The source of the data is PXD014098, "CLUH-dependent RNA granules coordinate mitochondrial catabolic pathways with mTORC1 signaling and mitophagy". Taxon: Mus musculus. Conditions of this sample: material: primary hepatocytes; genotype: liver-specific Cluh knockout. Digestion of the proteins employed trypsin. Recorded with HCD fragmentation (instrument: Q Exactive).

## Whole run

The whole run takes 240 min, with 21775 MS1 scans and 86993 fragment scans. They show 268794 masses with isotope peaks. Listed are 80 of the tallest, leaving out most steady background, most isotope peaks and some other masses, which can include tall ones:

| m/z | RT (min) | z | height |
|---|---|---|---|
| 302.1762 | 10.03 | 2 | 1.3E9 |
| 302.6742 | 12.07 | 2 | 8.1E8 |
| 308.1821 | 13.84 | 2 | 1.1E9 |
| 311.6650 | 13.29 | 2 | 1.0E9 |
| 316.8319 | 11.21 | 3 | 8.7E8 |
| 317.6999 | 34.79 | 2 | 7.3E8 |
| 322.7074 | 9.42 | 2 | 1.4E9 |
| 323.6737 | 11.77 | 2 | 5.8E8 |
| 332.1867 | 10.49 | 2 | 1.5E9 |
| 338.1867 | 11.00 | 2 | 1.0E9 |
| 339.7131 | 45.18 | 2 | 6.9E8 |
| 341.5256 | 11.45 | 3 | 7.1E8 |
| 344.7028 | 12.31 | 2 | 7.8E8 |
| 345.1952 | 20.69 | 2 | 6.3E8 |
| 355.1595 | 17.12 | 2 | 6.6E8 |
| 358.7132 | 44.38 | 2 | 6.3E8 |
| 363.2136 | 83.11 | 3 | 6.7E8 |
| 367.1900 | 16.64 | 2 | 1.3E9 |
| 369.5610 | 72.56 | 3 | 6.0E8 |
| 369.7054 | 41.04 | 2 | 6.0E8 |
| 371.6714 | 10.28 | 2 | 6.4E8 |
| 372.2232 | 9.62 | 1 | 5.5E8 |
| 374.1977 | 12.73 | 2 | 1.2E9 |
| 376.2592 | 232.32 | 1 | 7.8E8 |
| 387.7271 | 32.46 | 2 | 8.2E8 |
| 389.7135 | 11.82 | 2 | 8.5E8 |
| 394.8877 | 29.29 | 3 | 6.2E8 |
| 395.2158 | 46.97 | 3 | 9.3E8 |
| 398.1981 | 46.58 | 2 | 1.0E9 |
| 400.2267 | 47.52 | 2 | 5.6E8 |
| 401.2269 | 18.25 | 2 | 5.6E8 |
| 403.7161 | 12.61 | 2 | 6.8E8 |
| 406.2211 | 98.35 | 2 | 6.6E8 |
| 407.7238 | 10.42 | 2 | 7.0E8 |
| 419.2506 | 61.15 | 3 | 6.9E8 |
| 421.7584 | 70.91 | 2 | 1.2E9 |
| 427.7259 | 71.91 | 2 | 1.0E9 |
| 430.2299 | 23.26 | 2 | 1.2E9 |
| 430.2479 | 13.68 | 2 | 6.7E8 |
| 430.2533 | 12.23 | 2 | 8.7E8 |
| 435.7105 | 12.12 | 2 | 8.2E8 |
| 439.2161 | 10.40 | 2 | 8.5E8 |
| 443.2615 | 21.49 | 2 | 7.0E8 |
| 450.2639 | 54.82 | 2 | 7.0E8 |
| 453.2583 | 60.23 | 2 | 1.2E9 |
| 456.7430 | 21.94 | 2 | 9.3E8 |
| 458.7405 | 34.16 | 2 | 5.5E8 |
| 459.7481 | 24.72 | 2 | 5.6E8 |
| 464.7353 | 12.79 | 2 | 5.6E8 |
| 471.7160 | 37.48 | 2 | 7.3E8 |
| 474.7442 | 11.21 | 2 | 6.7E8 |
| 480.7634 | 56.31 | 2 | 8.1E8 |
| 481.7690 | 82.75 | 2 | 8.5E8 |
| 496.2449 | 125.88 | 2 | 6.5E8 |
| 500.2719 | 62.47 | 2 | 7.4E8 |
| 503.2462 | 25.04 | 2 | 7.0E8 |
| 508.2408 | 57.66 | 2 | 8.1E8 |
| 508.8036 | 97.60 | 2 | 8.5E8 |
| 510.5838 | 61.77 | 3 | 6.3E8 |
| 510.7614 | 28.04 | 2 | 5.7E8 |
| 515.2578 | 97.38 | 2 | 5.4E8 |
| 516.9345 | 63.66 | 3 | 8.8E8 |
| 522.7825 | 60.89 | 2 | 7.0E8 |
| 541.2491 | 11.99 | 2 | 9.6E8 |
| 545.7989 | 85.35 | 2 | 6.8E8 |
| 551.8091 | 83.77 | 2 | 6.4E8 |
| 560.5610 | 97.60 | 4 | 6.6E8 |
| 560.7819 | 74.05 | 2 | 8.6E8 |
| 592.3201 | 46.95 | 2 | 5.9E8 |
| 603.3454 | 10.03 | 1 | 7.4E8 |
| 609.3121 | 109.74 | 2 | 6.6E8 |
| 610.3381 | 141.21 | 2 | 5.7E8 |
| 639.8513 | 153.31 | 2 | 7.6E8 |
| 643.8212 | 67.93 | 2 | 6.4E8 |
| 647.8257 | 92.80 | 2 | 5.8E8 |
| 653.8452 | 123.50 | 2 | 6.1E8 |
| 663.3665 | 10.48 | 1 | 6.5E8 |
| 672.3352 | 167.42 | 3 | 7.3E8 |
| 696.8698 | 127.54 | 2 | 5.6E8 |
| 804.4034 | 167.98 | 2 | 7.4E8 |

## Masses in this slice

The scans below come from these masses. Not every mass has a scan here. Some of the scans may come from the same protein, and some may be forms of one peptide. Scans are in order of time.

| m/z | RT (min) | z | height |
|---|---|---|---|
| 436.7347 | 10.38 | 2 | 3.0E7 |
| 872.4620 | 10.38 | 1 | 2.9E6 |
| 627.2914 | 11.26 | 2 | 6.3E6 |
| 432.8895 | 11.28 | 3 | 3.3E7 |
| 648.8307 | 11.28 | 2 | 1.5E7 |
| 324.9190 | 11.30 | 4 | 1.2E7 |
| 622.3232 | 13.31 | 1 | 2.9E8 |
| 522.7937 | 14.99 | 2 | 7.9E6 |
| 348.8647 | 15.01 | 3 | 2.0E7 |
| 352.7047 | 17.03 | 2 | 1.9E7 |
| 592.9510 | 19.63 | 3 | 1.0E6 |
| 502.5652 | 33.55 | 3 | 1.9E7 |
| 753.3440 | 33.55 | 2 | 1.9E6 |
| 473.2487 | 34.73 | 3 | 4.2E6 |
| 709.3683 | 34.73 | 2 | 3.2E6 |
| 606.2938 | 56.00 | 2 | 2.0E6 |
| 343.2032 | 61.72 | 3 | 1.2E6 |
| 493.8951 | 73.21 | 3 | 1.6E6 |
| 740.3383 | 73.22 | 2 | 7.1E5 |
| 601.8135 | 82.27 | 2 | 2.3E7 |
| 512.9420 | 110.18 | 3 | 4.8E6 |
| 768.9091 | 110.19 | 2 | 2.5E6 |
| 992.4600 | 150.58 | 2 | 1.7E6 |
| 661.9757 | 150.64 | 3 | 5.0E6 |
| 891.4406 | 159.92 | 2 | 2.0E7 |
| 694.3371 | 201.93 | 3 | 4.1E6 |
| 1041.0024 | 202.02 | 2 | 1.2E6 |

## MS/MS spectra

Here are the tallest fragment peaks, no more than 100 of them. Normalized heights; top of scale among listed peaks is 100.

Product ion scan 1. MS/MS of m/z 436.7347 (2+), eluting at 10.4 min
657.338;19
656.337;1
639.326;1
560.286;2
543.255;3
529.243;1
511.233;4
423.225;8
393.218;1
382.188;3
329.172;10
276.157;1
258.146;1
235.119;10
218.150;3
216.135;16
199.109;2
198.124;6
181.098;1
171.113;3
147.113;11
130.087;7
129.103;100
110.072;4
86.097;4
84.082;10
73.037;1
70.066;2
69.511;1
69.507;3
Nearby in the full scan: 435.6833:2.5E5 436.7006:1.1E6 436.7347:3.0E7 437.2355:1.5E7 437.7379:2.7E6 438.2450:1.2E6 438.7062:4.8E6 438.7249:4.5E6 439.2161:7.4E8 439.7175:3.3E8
Assigned peaks:
147.113	y1
276.157	y2
423.225	y3
560.286	y4
657.338	y5
329.172	y5²⁺
393.218	y6²⁺
216.135	b2
129.103	y1-H2O
130.087	y1-NH3
258.146	y2-H2O
543.255	y4-NH3
639.326	y5-H2O
198.124	b2-H2O
199.109	b2-NH3
382.188	internal-PHF
511.233	internal-PHFE
70.066	P immonium
84.082	K-NH3 immonium
110.072	H immonium
Likeliest peptide: SKPHFEK
Confidence in the match: secure, 99%
From: Kynurenine--oxoglutarate transaminase 3 (Kyat3, Q71RI9)

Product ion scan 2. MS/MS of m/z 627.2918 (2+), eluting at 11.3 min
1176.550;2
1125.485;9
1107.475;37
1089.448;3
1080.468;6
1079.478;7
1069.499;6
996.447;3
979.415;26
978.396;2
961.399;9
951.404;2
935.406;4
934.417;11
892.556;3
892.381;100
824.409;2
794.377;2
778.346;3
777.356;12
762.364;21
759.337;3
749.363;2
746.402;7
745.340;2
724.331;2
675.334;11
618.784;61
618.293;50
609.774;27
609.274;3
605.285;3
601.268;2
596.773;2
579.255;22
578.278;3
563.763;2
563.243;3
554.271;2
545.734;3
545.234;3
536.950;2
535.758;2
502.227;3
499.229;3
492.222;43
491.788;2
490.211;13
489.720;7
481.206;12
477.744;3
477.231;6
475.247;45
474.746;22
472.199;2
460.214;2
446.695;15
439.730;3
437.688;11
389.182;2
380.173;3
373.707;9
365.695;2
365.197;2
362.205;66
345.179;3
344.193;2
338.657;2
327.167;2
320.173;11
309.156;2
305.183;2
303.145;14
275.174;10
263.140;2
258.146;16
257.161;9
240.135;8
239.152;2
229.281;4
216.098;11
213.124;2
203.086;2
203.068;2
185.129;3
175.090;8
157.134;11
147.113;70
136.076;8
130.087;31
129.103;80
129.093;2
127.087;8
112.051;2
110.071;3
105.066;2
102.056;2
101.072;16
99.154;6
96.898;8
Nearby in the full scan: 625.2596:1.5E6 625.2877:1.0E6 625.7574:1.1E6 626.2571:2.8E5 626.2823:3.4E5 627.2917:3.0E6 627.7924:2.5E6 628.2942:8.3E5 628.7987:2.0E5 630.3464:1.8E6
Assigned peaks: none
Likeliest peptide: unidentified

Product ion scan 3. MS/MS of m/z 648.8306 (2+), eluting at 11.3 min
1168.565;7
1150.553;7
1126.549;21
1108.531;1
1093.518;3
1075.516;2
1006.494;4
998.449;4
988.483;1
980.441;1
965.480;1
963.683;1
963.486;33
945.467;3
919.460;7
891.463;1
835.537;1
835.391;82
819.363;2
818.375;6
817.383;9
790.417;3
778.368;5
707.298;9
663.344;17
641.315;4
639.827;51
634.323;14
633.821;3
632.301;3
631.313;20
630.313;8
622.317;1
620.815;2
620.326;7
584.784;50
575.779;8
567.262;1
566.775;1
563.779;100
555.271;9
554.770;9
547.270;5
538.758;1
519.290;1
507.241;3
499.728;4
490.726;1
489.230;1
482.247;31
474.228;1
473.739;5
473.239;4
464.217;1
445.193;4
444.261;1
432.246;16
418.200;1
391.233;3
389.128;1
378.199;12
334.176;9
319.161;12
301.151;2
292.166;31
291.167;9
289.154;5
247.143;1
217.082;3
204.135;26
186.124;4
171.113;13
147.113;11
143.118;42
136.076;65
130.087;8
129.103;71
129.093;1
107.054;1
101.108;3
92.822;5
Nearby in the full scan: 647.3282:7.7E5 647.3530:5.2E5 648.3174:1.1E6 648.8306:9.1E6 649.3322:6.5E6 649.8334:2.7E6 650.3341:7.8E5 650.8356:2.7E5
Assigned peaks:
147.113	y1
204.135	y2
291.167	y3
378.199	y4
507.241	y5
663.344	y6
778.368	y7
835.391	y8
418.200	y8²⁺
963.486	y9
482.247	y9²⁺
1126.549	y10
563.779	y10²⁺
620.326	y11²⁺
171.113	b2
334.176	b3
519.290	b5
634.323	b6
790.417	b7
919.460	b8
1006.494	b9
1093.518	b10
547.270	b10²⁺
1150.553	b11
575.779	b11²⁺
129.103	y1-H2O
130.087	y1-NH3
186.124	y2-H2O
489.230	y5-H2O
817.383	y8-H2O
818.375	y8-NH3
945.467	y9-H2O
473.239	y9-H2O²⁺
473.739	y9-NH3²⁺
1108.531	y10-H2O
554.770	y10-H2O²⁺
555.271	y10-NH3²⁺
444.261	b4-H2O
988.483	b9-H2O
1075.516	b10-H2O
538.758	b10-NH3²⁺
566.775	b11-H2O²⁺
567.262	b11-NH3²⁺
143.118	a2
639.827	precursor-H2O²⁺
217.082	internal-ES
292.166	internal-YK
301.151	internal-KGD
464.217	internal-YKGD
101.108	K immonium
136.076	Y immonium
Likeliest peptide: GIYKGDRESSGK
Confidence in the match: secure, 99%
From: Transmembrane emp24 domain-containing protein 2 (Tmed2, Q9R0Q3)

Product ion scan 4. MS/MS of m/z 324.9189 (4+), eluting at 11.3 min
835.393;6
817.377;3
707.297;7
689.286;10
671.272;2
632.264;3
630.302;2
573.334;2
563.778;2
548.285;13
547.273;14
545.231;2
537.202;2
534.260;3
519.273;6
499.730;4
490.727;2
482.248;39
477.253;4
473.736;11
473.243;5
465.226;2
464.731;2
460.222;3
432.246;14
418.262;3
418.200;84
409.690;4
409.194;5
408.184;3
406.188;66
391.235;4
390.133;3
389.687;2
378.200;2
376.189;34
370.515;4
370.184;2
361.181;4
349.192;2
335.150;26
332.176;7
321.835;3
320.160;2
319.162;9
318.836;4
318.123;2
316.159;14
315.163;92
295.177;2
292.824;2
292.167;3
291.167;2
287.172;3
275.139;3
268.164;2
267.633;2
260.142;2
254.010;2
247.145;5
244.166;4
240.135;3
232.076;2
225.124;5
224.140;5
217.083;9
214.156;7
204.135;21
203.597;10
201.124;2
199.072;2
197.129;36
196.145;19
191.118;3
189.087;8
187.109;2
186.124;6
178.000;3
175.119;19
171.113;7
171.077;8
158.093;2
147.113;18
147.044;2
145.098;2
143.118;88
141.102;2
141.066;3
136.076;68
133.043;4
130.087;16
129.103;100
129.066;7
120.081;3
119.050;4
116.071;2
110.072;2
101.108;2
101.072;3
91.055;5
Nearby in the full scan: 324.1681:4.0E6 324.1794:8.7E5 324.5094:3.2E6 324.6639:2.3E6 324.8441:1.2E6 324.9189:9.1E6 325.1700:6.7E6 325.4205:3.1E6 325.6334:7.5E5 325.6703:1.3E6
The same neutral mass as scan 3, in a different charge state and at about the same time. Shared peaks include scan 3's y1, y2, y3, y4, y8, y8²⁺, y9²⁺ and y10²⁺.
Assigned peaks:
147.113	y1
204.135	y2
291.167	y3
378.200	y4
332.176	y6²⁺
389.687	y7²⁺
835.393	y8
418.200	y8²⁺
482.248	y9²⁺
321.835	y9³⁺
563.778	y10²⁺
376.189	y10³⁺
171.113	b2
547.273	b10²⁺
129.103	y1-H2O
130.087	y1-NH3
186.124	y2-H2O
187.109	y2-NH3
817.377	y8-H2O
409.194	y8-H2O²⁺
409.690	y8-NH3²⁺
473.243	y9-H2O²⁺
473.736	y9-NH3²⁺
143.118	a2
189.087	internal-ES-CO
199.072	internal-ES-H2O
217.083	internal-ES
292.167	internal-YK
101.108	K immonium
136.076	Y immonium
Likeliest peptide: GIYKGDRESSGK
Confidence in the match: secure, 99%
From: Transmembrane emp24 domain-containing protein 2 (Tmed2, Q9R0Q3)

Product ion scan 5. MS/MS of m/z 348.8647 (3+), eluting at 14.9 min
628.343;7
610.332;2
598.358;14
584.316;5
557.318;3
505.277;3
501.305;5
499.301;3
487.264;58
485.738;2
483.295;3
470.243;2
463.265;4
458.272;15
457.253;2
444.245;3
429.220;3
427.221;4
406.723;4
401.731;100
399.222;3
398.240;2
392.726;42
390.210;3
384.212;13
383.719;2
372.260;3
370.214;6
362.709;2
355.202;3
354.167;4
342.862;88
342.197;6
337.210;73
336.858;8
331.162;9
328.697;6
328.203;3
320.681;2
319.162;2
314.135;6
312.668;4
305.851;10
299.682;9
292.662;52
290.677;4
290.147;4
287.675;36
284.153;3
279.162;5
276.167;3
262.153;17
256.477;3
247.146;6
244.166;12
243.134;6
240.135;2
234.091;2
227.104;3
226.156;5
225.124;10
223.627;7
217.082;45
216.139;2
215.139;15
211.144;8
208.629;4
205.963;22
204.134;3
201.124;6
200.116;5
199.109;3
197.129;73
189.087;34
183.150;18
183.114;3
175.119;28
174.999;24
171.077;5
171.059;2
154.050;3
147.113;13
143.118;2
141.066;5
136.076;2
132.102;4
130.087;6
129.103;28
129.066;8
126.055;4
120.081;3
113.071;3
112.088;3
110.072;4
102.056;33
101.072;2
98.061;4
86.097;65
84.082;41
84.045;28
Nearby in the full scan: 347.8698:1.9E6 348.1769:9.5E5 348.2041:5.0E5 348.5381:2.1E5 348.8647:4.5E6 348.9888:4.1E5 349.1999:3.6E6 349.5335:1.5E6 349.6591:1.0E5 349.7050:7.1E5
Assigned peaks:
175.119	y1
290.147	y2
223.627	y3²⁺
287.675	y4²⁺
337.210	y5²⁺
401.731	y6²⁺
458.272	y7²⁺
305.851	y7³⁺
243.134	b2
429.220	y3-NH3
557.318	y4-NH3
279.162	y4-NH3²⁺
328.203	y5-H2O²⁺
328.697	y5-NH3²⁺
392.726	y6-H2O²⁺
225.124	b2-H2O
354.167	b3-H2O
427.221	b7-NH3²⁺
102.056	a1
215.139	a2
342.862	precursor-H2O³⁺
499.301	internal-VKRD
84.045	E-H2O immonium
84.082	K-NH3 immonium
86.097	L/I immonium
112.088	R-NH3 immonium
Likeliest peptide: ELEVKRDR
Confidence in the match: secure, 99%
From: Kynurenine--oxoglutarate transaminase 3 (Kyat3, Q71RI9)

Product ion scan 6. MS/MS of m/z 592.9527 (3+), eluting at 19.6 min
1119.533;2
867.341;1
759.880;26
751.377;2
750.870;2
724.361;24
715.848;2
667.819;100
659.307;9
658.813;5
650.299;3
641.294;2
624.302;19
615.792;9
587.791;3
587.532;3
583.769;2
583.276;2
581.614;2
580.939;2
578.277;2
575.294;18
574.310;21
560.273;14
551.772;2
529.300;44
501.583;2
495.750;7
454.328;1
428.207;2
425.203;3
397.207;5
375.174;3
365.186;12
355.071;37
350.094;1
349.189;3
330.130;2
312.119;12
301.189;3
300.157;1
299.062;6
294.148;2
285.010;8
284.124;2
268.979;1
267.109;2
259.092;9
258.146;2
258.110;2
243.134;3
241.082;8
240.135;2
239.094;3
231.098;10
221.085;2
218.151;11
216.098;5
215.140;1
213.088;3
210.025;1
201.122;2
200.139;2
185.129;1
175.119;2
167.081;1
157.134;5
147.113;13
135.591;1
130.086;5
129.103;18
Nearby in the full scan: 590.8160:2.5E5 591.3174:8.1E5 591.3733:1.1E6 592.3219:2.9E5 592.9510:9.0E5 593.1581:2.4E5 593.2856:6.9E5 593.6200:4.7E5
Assigned peaks:
147.113	y1
578.277	y5
495.750	y8²⁺
1119.533	y9
560.273	y9²⁺
624.302	y10²⁺
667.819	y11²⁺
724.361	y12²⁺
759.880	y13²⁺
259.092	b2
330.130	b3
129.103	y1-H2O
130.086	y1-NH3
258.146	y2-H2O
615.792	y10-NH3²⁺
658.813	y11-H2O²⁺
659.307	y11-NH3²⁺
715.848	y12-NH3²⁺
750.870	y13-H2O²⁺
241.082	b2-H2O
312.119	b3-H2O
425.203	b4-H2O
231.098	a2
157.134	internal-AL-CO
185.129	internal-AL
201.122	internal-LS
216.098	internal-SQ
258.110	internal-QE
751.377	y13-H2O²⁺ iso1
Likeliest peptide: EEALSQEQQRSSQEK
Confidence in the match: secure, 99%
From: Huntingtin-interacting protein 1-related protein (Hip1r, Q9JKY5)

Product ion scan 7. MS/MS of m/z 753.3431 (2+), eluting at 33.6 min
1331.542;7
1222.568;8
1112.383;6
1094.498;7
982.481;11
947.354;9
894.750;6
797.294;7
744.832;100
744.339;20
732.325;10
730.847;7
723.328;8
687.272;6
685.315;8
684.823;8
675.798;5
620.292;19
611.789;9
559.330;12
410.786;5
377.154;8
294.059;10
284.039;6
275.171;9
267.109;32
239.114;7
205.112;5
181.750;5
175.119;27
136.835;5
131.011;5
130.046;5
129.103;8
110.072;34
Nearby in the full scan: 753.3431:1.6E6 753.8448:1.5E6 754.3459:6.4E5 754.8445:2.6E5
Assigned peaks:
175.119	y1
559.330	y4
982.481	y7
620.292	y9²⁺
684.823	y10²⁺
267.109	b2
687.272	b5
947.354	b7
1331.542	b10
1094.498	y8-NH3
1222.568	y9-NH3
611.789	y9-NH3²⁺
675.798	y10-H2O²⁺
377.154	b3-H2O
239.114	a2
744.339	precursor-H2O²⁺
744.832	precursor-NH3²⁺
110.072	H immonium
Likeliest peptide: HEQEYMEVRER
Confidence in the match: secure, 99%
From: Transmembrane emp24 domain-containing protein 2 (Tmed2, Q9R0Q3)

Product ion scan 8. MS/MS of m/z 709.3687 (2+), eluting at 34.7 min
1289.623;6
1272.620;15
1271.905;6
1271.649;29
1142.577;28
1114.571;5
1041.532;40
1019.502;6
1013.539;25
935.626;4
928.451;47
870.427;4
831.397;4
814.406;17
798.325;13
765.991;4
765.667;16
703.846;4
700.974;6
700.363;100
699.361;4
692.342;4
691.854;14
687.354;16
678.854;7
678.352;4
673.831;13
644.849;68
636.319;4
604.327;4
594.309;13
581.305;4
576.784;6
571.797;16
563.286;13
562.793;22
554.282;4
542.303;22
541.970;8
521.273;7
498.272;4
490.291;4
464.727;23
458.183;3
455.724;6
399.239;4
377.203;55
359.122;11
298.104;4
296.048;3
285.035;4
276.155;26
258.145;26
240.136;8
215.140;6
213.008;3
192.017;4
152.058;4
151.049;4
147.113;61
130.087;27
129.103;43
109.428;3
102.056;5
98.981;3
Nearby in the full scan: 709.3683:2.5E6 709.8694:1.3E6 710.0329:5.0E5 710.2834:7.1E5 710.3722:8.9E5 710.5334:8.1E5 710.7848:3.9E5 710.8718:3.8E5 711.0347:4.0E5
Assigned peaks:
147.113	y1
276.155	y2
377.203	y3
490.291	y4
604.327	y5
1019.502	y9
644.849	y11²⁺
399.239	b3
814.406	b7
928.451	b8
464.727	b8²⁺
1041.532	b9
521.273	b9²⁺
1142.577	b10
571.797	b10²⁺
636.319	b11²⁺
129.103	y1-H2O
130.087	y1-NH3
258.145	y2-H2O
1271.649	y11-NH3
581.305	b5-H2O
455.724	b8-H2O²⁺
562.793	b10-H2O²⁺
563.286	b10-NH3²⁺
102.056	a1
215.140	a2
1013.539	a9
700.363	precursor-H2O²⁺
Likeliest peptide: ELREASQNITEK
Confidence in the match: secure, 99%
From: Mitochondrial translation release factor in rescue (Mtrfr, Q80VP5)

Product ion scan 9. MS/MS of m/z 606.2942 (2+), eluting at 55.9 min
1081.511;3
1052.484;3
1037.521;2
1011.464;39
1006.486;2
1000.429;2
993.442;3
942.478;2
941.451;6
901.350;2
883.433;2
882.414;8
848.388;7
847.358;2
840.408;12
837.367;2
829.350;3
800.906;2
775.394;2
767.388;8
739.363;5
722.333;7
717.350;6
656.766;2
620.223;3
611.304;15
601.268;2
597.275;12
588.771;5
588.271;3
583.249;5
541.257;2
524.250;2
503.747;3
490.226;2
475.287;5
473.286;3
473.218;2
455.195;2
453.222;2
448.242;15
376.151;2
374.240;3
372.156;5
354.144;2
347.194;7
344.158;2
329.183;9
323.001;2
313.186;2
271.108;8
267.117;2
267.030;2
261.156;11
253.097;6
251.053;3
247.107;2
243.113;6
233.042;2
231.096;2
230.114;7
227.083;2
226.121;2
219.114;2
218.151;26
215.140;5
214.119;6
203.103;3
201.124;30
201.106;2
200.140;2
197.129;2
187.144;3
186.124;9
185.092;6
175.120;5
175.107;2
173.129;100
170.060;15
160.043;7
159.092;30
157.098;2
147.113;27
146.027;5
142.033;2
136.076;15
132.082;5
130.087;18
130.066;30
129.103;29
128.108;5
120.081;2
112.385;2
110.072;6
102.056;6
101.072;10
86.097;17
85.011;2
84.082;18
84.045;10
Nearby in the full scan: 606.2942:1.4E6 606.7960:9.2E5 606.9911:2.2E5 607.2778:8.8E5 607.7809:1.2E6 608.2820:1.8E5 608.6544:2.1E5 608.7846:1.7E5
Assigned peaks: none
Likeliest peptide: no peptide assigned

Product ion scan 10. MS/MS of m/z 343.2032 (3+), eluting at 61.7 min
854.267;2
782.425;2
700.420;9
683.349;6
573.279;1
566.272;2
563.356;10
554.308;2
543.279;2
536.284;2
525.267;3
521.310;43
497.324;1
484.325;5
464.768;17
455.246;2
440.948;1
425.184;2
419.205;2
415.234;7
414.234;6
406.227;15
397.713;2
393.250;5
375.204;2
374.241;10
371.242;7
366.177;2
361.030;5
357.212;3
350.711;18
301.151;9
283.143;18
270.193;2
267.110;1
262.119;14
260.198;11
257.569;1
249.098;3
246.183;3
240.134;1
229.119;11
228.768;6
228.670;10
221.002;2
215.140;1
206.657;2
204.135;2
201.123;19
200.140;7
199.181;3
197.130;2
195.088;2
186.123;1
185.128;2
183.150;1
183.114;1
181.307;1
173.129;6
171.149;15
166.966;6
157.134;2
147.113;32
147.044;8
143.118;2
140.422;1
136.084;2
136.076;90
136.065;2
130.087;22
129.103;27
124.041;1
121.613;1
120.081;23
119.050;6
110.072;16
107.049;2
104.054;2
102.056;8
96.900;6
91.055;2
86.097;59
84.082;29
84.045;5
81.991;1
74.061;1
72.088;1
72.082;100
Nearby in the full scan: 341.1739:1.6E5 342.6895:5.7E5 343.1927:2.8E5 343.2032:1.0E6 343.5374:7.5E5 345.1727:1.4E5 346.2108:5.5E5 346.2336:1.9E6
Assigned peaks:
147.113	y1
74.061	y1²⁺
246.183	y2
393.250	y3
197.130	y3²⁺
563.356	y5
700.420	y6
350.711	y6²⁺
415.234	y7²⁺
464.768	y8²⁺
782.425	b7
129.103	y1-H2O
130.087	y1-NH3
406.227	y7-H2O²⁺
171.149	a2
195.088	internal-HG
201.123	internal-VE-CO
229.119	internal-VE
249.098	internal-EH-H2O
267.110	internal-EH
366.177	internal-VEH
455.246	internal-HGLF
72.082	V immonium
84.045	E-H2O immonium
84.082	K-NH3 immonium
86.097	L/I immonium
102.056	E immonium
110.072	H immonium
120.081	F immonium
Likeliest peptide: VVEHGLFVK
Confidence in the match: secure, 99%
From: Ubiquitin carboxyl-terminal hydrolase 4 (Usp4, P35123)

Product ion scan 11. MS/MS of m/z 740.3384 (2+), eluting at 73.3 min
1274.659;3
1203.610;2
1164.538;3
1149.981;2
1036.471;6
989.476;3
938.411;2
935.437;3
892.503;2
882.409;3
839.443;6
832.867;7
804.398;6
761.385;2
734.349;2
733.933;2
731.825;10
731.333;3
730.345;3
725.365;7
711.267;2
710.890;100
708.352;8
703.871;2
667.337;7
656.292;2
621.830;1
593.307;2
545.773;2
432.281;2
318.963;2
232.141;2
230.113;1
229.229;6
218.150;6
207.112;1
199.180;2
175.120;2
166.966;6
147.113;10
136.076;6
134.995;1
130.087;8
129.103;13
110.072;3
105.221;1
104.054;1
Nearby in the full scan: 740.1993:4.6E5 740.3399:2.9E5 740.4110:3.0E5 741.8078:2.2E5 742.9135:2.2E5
Assigned peaks:
175.120	y1
667.337	y5
804.398	y6
935.437	y7
1036.471	y8
1164.538	y9
731.333	precursor-H2O²⁺
731.825	precursor-NH3²⁺
104.054	M immonium
110.072	H immonium
136.076	Y immonium
Likeliest peptide: WEQTMHSIYER
Confidence in the match: secure, 99%
From: Malonyl-CoA-acyl carrier protein transacylase, mitochondrial (Mcat, Q8R3F5)

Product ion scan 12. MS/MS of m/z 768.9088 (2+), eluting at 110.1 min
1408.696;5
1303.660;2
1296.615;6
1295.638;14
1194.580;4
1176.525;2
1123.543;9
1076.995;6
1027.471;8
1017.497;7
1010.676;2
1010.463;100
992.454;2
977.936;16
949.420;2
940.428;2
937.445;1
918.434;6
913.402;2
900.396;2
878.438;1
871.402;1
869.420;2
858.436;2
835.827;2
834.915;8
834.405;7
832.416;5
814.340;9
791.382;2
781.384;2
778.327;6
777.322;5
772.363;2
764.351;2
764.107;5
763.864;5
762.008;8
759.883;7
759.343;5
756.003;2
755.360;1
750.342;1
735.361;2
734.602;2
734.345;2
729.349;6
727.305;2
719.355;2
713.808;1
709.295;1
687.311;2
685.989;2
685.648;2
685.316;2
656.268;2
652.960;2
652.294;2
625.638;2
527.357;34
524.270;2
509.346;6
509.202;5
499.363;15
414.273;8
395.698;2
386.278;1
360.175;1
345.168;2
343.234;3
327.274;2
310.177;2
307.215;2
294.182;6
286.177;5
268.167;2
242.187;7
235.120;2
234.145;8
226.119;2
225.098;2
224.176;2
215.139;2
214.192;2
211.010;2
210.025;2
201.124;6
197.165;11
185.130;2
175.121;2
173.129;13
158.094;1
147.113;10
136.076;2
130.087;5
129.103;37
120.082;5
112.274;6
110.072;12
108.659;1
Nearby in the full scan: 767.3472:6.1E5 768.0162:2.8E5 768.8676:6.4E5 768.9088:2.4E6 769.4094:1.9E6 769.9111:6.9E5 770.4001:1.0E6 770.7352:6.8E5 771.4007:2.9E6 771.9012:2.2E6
Assigned peaks:
147.113	y1
234.145	y2
509.202	y4
656.268	y5
727.305	y6
814.340	y7
913.402	y8
1010.463	y9
1123.543	y10
1194.580	y11
1295.638	y12
1408.696	y13
242.187	b2
343.234	b3
414.273	b4
527.357	b5
1303.660	b12
129.103	y1-H2O
130.087	y1-NH3
709.295	y6-H2O
992.454	y9-H2O
224.176	b2-H2O
509.346	b5-H2O
214.192	a2
386.278	a4
499.363	a5
185.130	internal-AI
215.139	internal-LT
268.167	internal-LTA-H2O
286.177	internal-LTA
120.082	F immonium
Likeliest peptide: KLTAIPVSAFC(+57.02)DSK
Confidence in the match: secure, 99%
From: Kynurenine--oxoglutarate transaminase 3 (Kyat3, Q71RI9)

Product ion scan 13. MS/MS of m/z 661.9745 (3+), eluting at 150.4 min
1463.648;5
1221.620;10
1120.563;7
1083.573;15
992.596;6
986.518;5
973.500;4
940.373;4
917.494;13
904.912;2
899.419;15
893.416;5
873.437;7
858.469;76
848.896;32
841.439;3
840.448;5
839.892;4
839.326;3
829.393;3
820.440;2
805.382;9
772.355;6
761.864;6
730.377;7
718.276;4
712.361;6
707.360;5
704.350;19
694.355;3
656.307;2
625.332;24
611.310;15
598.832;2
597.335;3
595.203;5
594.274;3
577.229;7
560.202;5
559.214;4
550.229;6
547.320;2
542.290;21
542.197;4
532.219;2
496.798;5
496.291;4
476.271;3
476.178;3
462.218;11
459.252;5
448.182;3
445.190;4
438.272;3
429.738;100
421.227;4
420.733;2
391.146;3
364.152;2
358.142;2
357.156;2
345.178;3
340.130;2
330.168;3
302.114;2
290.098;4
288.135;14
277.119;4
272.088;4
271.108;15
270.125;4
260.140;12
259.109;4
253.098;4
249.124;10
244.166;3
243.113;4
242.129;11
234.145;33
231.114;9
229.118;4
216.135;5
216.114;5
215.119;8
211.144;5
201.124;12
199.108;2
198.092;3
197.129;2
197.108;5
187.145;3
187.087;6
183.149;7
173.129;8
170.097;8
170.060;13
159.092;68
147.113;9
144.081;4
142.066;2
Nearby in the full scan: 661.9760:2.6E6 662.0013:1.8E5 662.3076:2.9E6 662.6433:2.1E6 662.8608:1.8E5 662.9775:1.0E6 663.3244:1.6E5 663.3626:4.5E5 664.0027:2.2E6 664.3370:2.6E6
Assigned peaks:
147.113	y1
234.145	y2
476.271	y4
858.469	y7
429.738	y7²⁺
973.500	y8
1120.563	y9
1221.620	y10
611.310	y10²⁺
704.350	y11²⁺
761.864	y12²⁺
805.382	y13²⁺
848.896	y14²⁺
899.419	y15²⁺
288.135	b2
577.229	b5
216.135	y2-H2O
345.178	y3-H2O
841.439	y7-NH3
420.733	y7-H2O²⁺
421.227	y7-NH3²⁺
839.892	y14-H2O²⁺
270.125	b2-H2O
357.156	b3-H2O
559.214	b5-H2O
260.140	a2
231.114	internal-TF-H2O
249.124	internal-TF
272.088	internal-SSD-H2O
290.098	internal-SSD
302.114	internal-DW
330.168	internal-LES
364.152	internal-TFD
391.146	internal-TSSD
476.178	internal-SSDW
496.291	internal-PREL
550.229	internal-DWTF
625.332	internal-PRELE
712.361	internal-PRELES
159.092	W immonium
Likeliest peptide: WTSSDWTFDPRELESK
Confidence in the match: secure, 99%
From: Kynurenine--oxoglutarate transaminase 3 (Kyat3, Q71RI9)

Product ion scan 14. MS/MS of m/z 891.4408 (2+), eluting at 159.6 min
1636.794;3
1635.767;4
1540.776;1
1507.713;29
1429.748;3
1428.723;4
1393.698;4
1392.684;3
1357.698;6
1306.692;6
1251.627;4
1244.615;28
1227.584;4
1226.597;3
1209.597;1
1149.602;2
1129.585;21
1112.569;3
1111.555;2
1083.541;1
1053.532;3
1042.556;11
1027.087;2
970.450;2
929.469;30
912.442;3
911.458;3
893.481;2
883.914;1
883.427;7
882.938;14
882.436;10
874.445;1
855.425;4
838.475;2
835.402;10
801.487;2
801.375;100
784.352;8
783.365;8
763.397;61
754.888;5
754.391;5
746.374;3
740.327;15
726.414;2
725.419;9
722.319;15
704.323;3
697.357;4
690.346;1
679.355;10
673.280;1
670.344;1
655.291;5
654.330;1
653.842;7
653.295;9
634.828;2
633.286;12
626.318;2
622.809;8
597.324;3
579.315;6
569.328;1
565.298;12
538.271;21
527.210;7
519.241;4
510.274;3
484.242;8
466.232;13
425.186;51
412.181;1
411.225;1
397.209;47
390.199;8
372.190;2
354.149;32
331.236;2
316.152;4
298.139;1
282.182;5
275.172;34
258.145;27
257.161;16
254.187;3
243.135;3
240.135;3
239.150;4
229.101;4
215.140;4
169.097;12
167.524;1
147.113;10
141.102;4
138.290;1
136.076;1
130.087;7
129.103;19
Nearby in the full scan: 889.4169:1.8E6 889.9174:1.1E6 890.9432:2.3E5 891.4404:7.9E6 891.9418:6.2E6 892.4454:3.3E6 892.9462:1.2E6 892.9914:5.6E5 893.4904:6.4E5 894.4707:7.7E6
Assigned peaks: none
Likeliest peptide: unidentified

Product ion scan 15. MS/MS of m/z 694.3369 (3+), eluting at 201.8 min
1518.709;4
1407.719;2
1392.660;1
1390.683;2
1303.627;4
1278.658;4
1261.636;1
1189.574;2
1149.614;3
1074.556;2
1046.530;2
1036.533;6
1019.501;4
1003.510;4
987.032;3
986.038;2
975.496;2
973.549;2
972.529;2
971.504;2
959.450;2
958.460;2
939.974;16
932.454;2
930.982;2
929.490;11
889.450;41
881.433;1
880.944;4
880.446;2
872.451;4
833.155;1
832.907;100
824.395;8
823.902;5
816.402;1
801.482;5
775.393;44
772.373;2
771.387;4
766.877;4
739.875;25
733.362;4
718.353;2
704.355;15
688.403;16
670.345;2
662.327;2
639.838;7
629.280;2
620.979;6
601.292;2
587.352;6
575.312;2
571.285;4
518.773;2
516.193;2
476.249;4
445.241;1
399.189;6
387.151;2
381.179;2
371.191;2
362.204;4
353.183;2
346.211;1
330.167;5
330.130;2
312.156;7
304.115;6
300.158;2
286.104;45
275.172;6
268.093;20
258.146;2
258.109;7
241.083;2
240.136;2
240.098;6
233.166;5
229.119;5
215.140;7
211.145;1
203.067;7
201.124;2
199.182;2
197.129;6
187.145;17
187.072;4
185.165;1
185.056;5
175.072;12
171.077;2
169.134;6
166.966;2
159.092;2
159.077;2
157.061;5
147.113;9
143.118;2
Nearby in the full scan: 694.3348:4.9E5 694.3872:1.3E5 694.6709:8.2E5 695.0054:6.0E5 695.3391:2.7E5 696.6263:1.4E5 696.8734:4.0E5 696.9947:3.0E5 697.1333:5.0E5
Assigned peaks:
147.113	y1
275.172	y2
362.204	y3
476.249	y4
662.327	y5
733.362	y6
445.241	y7²⁺
1036.533	y8
518.773	y8²⁺
1149.614	y9
575.312	y9²⁺
1278.658	y10
639.838	y10²⁺
1407.719	y11
704.355	y11²⁺
739.875	y12²⁺
775.393	y13²⁺
832.907	y14²⁺
939.974	y16²⁺
203.067	b2
304.115	b3
258.146	y2-NH3
1019.501	y8-NH3
1261.636	y10-NH3
1390.683	y11-NH3
766.877	y13-NH3²⁺
823.902	y14-H2O²⁺
824.395	y14-NH3²⁺
880.446	y15-H2O²⁺
880.944	y15-NH3²⁺
185.056	b2-H2O
286.104	b3-H2O
399.189	b4-H2O
175.072	a2
159.077	internal-DA-CO
187.072	internal-DA
187.145	internal-TL-CO
197.129	internal-TL-H2O
201.124	internal-LD-CO
215.140	internal-TL
229.119	internal-LD
258.109	internal-DAA
300.158	internal-LDA
312.156	internal-TLD-H2O
330.130	internal-AEE
330.167	internal-TLD
371.191	internal-LDAA
387.151	internal-DAAE
159.092	W immonium
Likeliest peptide: DSTLDAAEEIFRAWNSQK
Confidence in the match: secure, 99%
From: Kynurenine--oxoglutarate transaminase 3 (Kyat3, Q71RI9)

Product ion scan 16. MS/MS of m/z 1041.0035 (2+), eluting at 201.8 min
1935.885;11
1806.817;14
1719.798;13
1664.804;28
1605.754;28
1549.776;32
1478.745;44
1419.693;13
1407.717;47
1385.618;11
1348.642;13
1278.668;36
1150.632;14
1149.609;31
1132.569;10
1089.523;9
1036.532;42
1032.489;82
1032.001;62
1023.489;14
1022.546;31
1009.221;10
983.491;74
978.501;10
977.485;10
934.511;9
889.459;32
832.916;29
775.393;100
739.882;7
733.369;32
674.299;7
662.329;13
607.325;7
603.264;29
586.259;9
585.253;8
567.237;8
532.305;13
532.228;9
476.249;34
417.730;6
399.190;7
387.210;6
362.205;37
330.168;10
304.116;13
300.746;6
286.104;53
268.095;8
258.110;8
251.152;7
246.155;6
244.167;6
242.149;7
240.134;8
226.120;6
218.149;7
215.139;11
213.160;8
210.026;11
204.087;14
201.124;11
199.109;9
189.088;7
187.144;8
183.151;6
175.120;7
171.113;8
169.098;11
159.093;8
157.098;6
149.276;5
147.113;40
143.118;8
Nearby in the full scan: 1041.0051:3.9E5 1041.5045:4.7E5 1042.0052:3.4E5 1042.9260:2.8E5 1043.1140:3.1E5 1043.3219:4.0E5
The same neutral mass as scan 15, in a different charge state and at about the same time. Shared peaks include scan 15's y6, y8, y9, y10, y11, y12²⁺, y13²⁺ and y14²⁺.
Assigned peaks:
147.113	y1
362.205	y3
476.249	y4
662.329	y5
733.369	y6
889.459	y7
1036.532	y8
1149.609	y9
1278.668	y10
1407.717	y11
1478.745	y12
739.882	y12²⁺
1549.776	y13
775.393	y13²⁺
1664.804	y14
832.916	y14²⁺
983.491	y17²⁺
304.116	b3
532.228	b5
603.264	b6
674.299	b7
1348.642	b12
1419.693	b13
1605.754	b14
1719.798	b15
1806.817	b16
1132.569	y9-NH3
286.104	b3-H2O
399.190	b4-H2O
585.253	b6-H2O
1032.001	precursor-H2O²⁺
1032.489	precursor-NH3²⁺
187.144	internal-TL-CO
189.088	internal-ST
215.139	internal-TL
258.110	internal-DAA
330.168	internal-TLD
159.093	W immonium
Likeliest peptide: DSTLDAAEEIFRAWNSQK
Confidence in the match: secure, 99%
From: Kynurenine--oxoglutarate transaminase 3 (Kyat3, Q71RI9)

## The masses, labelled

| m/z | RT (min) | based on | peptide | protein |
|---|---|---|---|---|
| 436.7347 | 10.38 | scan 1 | SKPHFEK | Kyat3 |
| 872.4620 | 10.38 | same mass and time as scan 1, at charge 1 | SKPHFEK | Kyat3 |
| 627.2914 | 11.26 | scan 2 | unknown | - |
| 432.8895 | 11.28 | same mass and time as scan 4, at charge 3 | GIYKGDRESSGK | Tmed2 |
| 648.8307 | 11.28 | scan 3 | GIYKGDRESSGK | Tmed2 |
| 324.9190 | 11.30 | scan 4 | GIYKGDRESSGK | Tmed2 |
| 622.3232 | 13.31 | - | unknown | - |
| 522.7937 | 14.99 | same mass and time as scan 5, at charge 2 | ELEVKRDR | Kyat3 |
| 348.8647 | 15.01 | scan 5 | ELEVKRDR | Kyat3 |
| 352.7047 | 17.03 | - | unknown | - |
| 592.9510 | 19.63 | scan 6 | EEALSQEQQRSSQEK | Hip1r |
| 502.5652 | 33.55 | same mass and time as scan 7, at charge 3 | HEQEYMEVRER | Tmed2 |
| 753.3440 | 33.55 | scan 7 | HEQEYMEVRER | Tmed2 |
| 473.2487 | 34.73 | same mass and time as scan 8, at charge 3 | ELREASQNITEK | Mtrfr |
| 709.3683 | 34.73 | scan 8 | ELREASQNITEK | Mtrfr |
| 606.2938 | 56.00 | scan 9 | unknown | - |
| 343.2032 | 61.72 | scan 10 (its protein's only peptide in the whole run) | VVEHGLFVK | Usp4 (rests on one peptide) |
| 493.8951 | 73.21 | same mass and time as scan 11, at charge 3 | WEQTMHSIYER | Mcat |
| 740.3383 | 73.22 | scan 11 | WEQTMHSIYER | Mcat |
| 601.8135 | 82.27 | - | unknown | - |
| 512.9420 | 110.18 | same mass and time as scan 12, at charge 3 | KLTAIPVSAFC(+57.02)DSK | Kyat3 |
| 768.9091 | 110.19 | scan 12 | KLTAIPVSAFC(+57.02)DSK | Kyat3 |
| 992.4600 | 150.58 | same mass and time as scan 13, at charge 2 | WTSSDWTFDPRELESK | Kyat3 |
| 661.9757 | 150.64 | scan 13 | WTSSDWTFDPRELESK | Kyat3 |
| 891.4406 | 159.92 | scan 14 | unknown | - |
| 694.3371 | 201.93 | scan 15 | DSTLDAAEEIFRAWNSQK | Kyat3 |
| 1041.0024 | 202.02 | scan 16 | DSTLDAAEEIFRAWNSQK | Kyat3 |

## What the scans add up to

- Scans 1, 5, 12, 13, 15 and 16: 5 peptides of Kynurenine--oxoglutarate transaminase 3 (Kyat3, Q71RI9). These scans cover residues 189-204, 346-353, 407-427 and 437-454 of its 455 residues.
- Scans 3, 4 and 7: 2 peptides of Transmembrane emp24 domain-containing protein 2 (Tmed2, Q9R0Q3). These scans cover residues 68-79 and 146-156 of its 201 residues.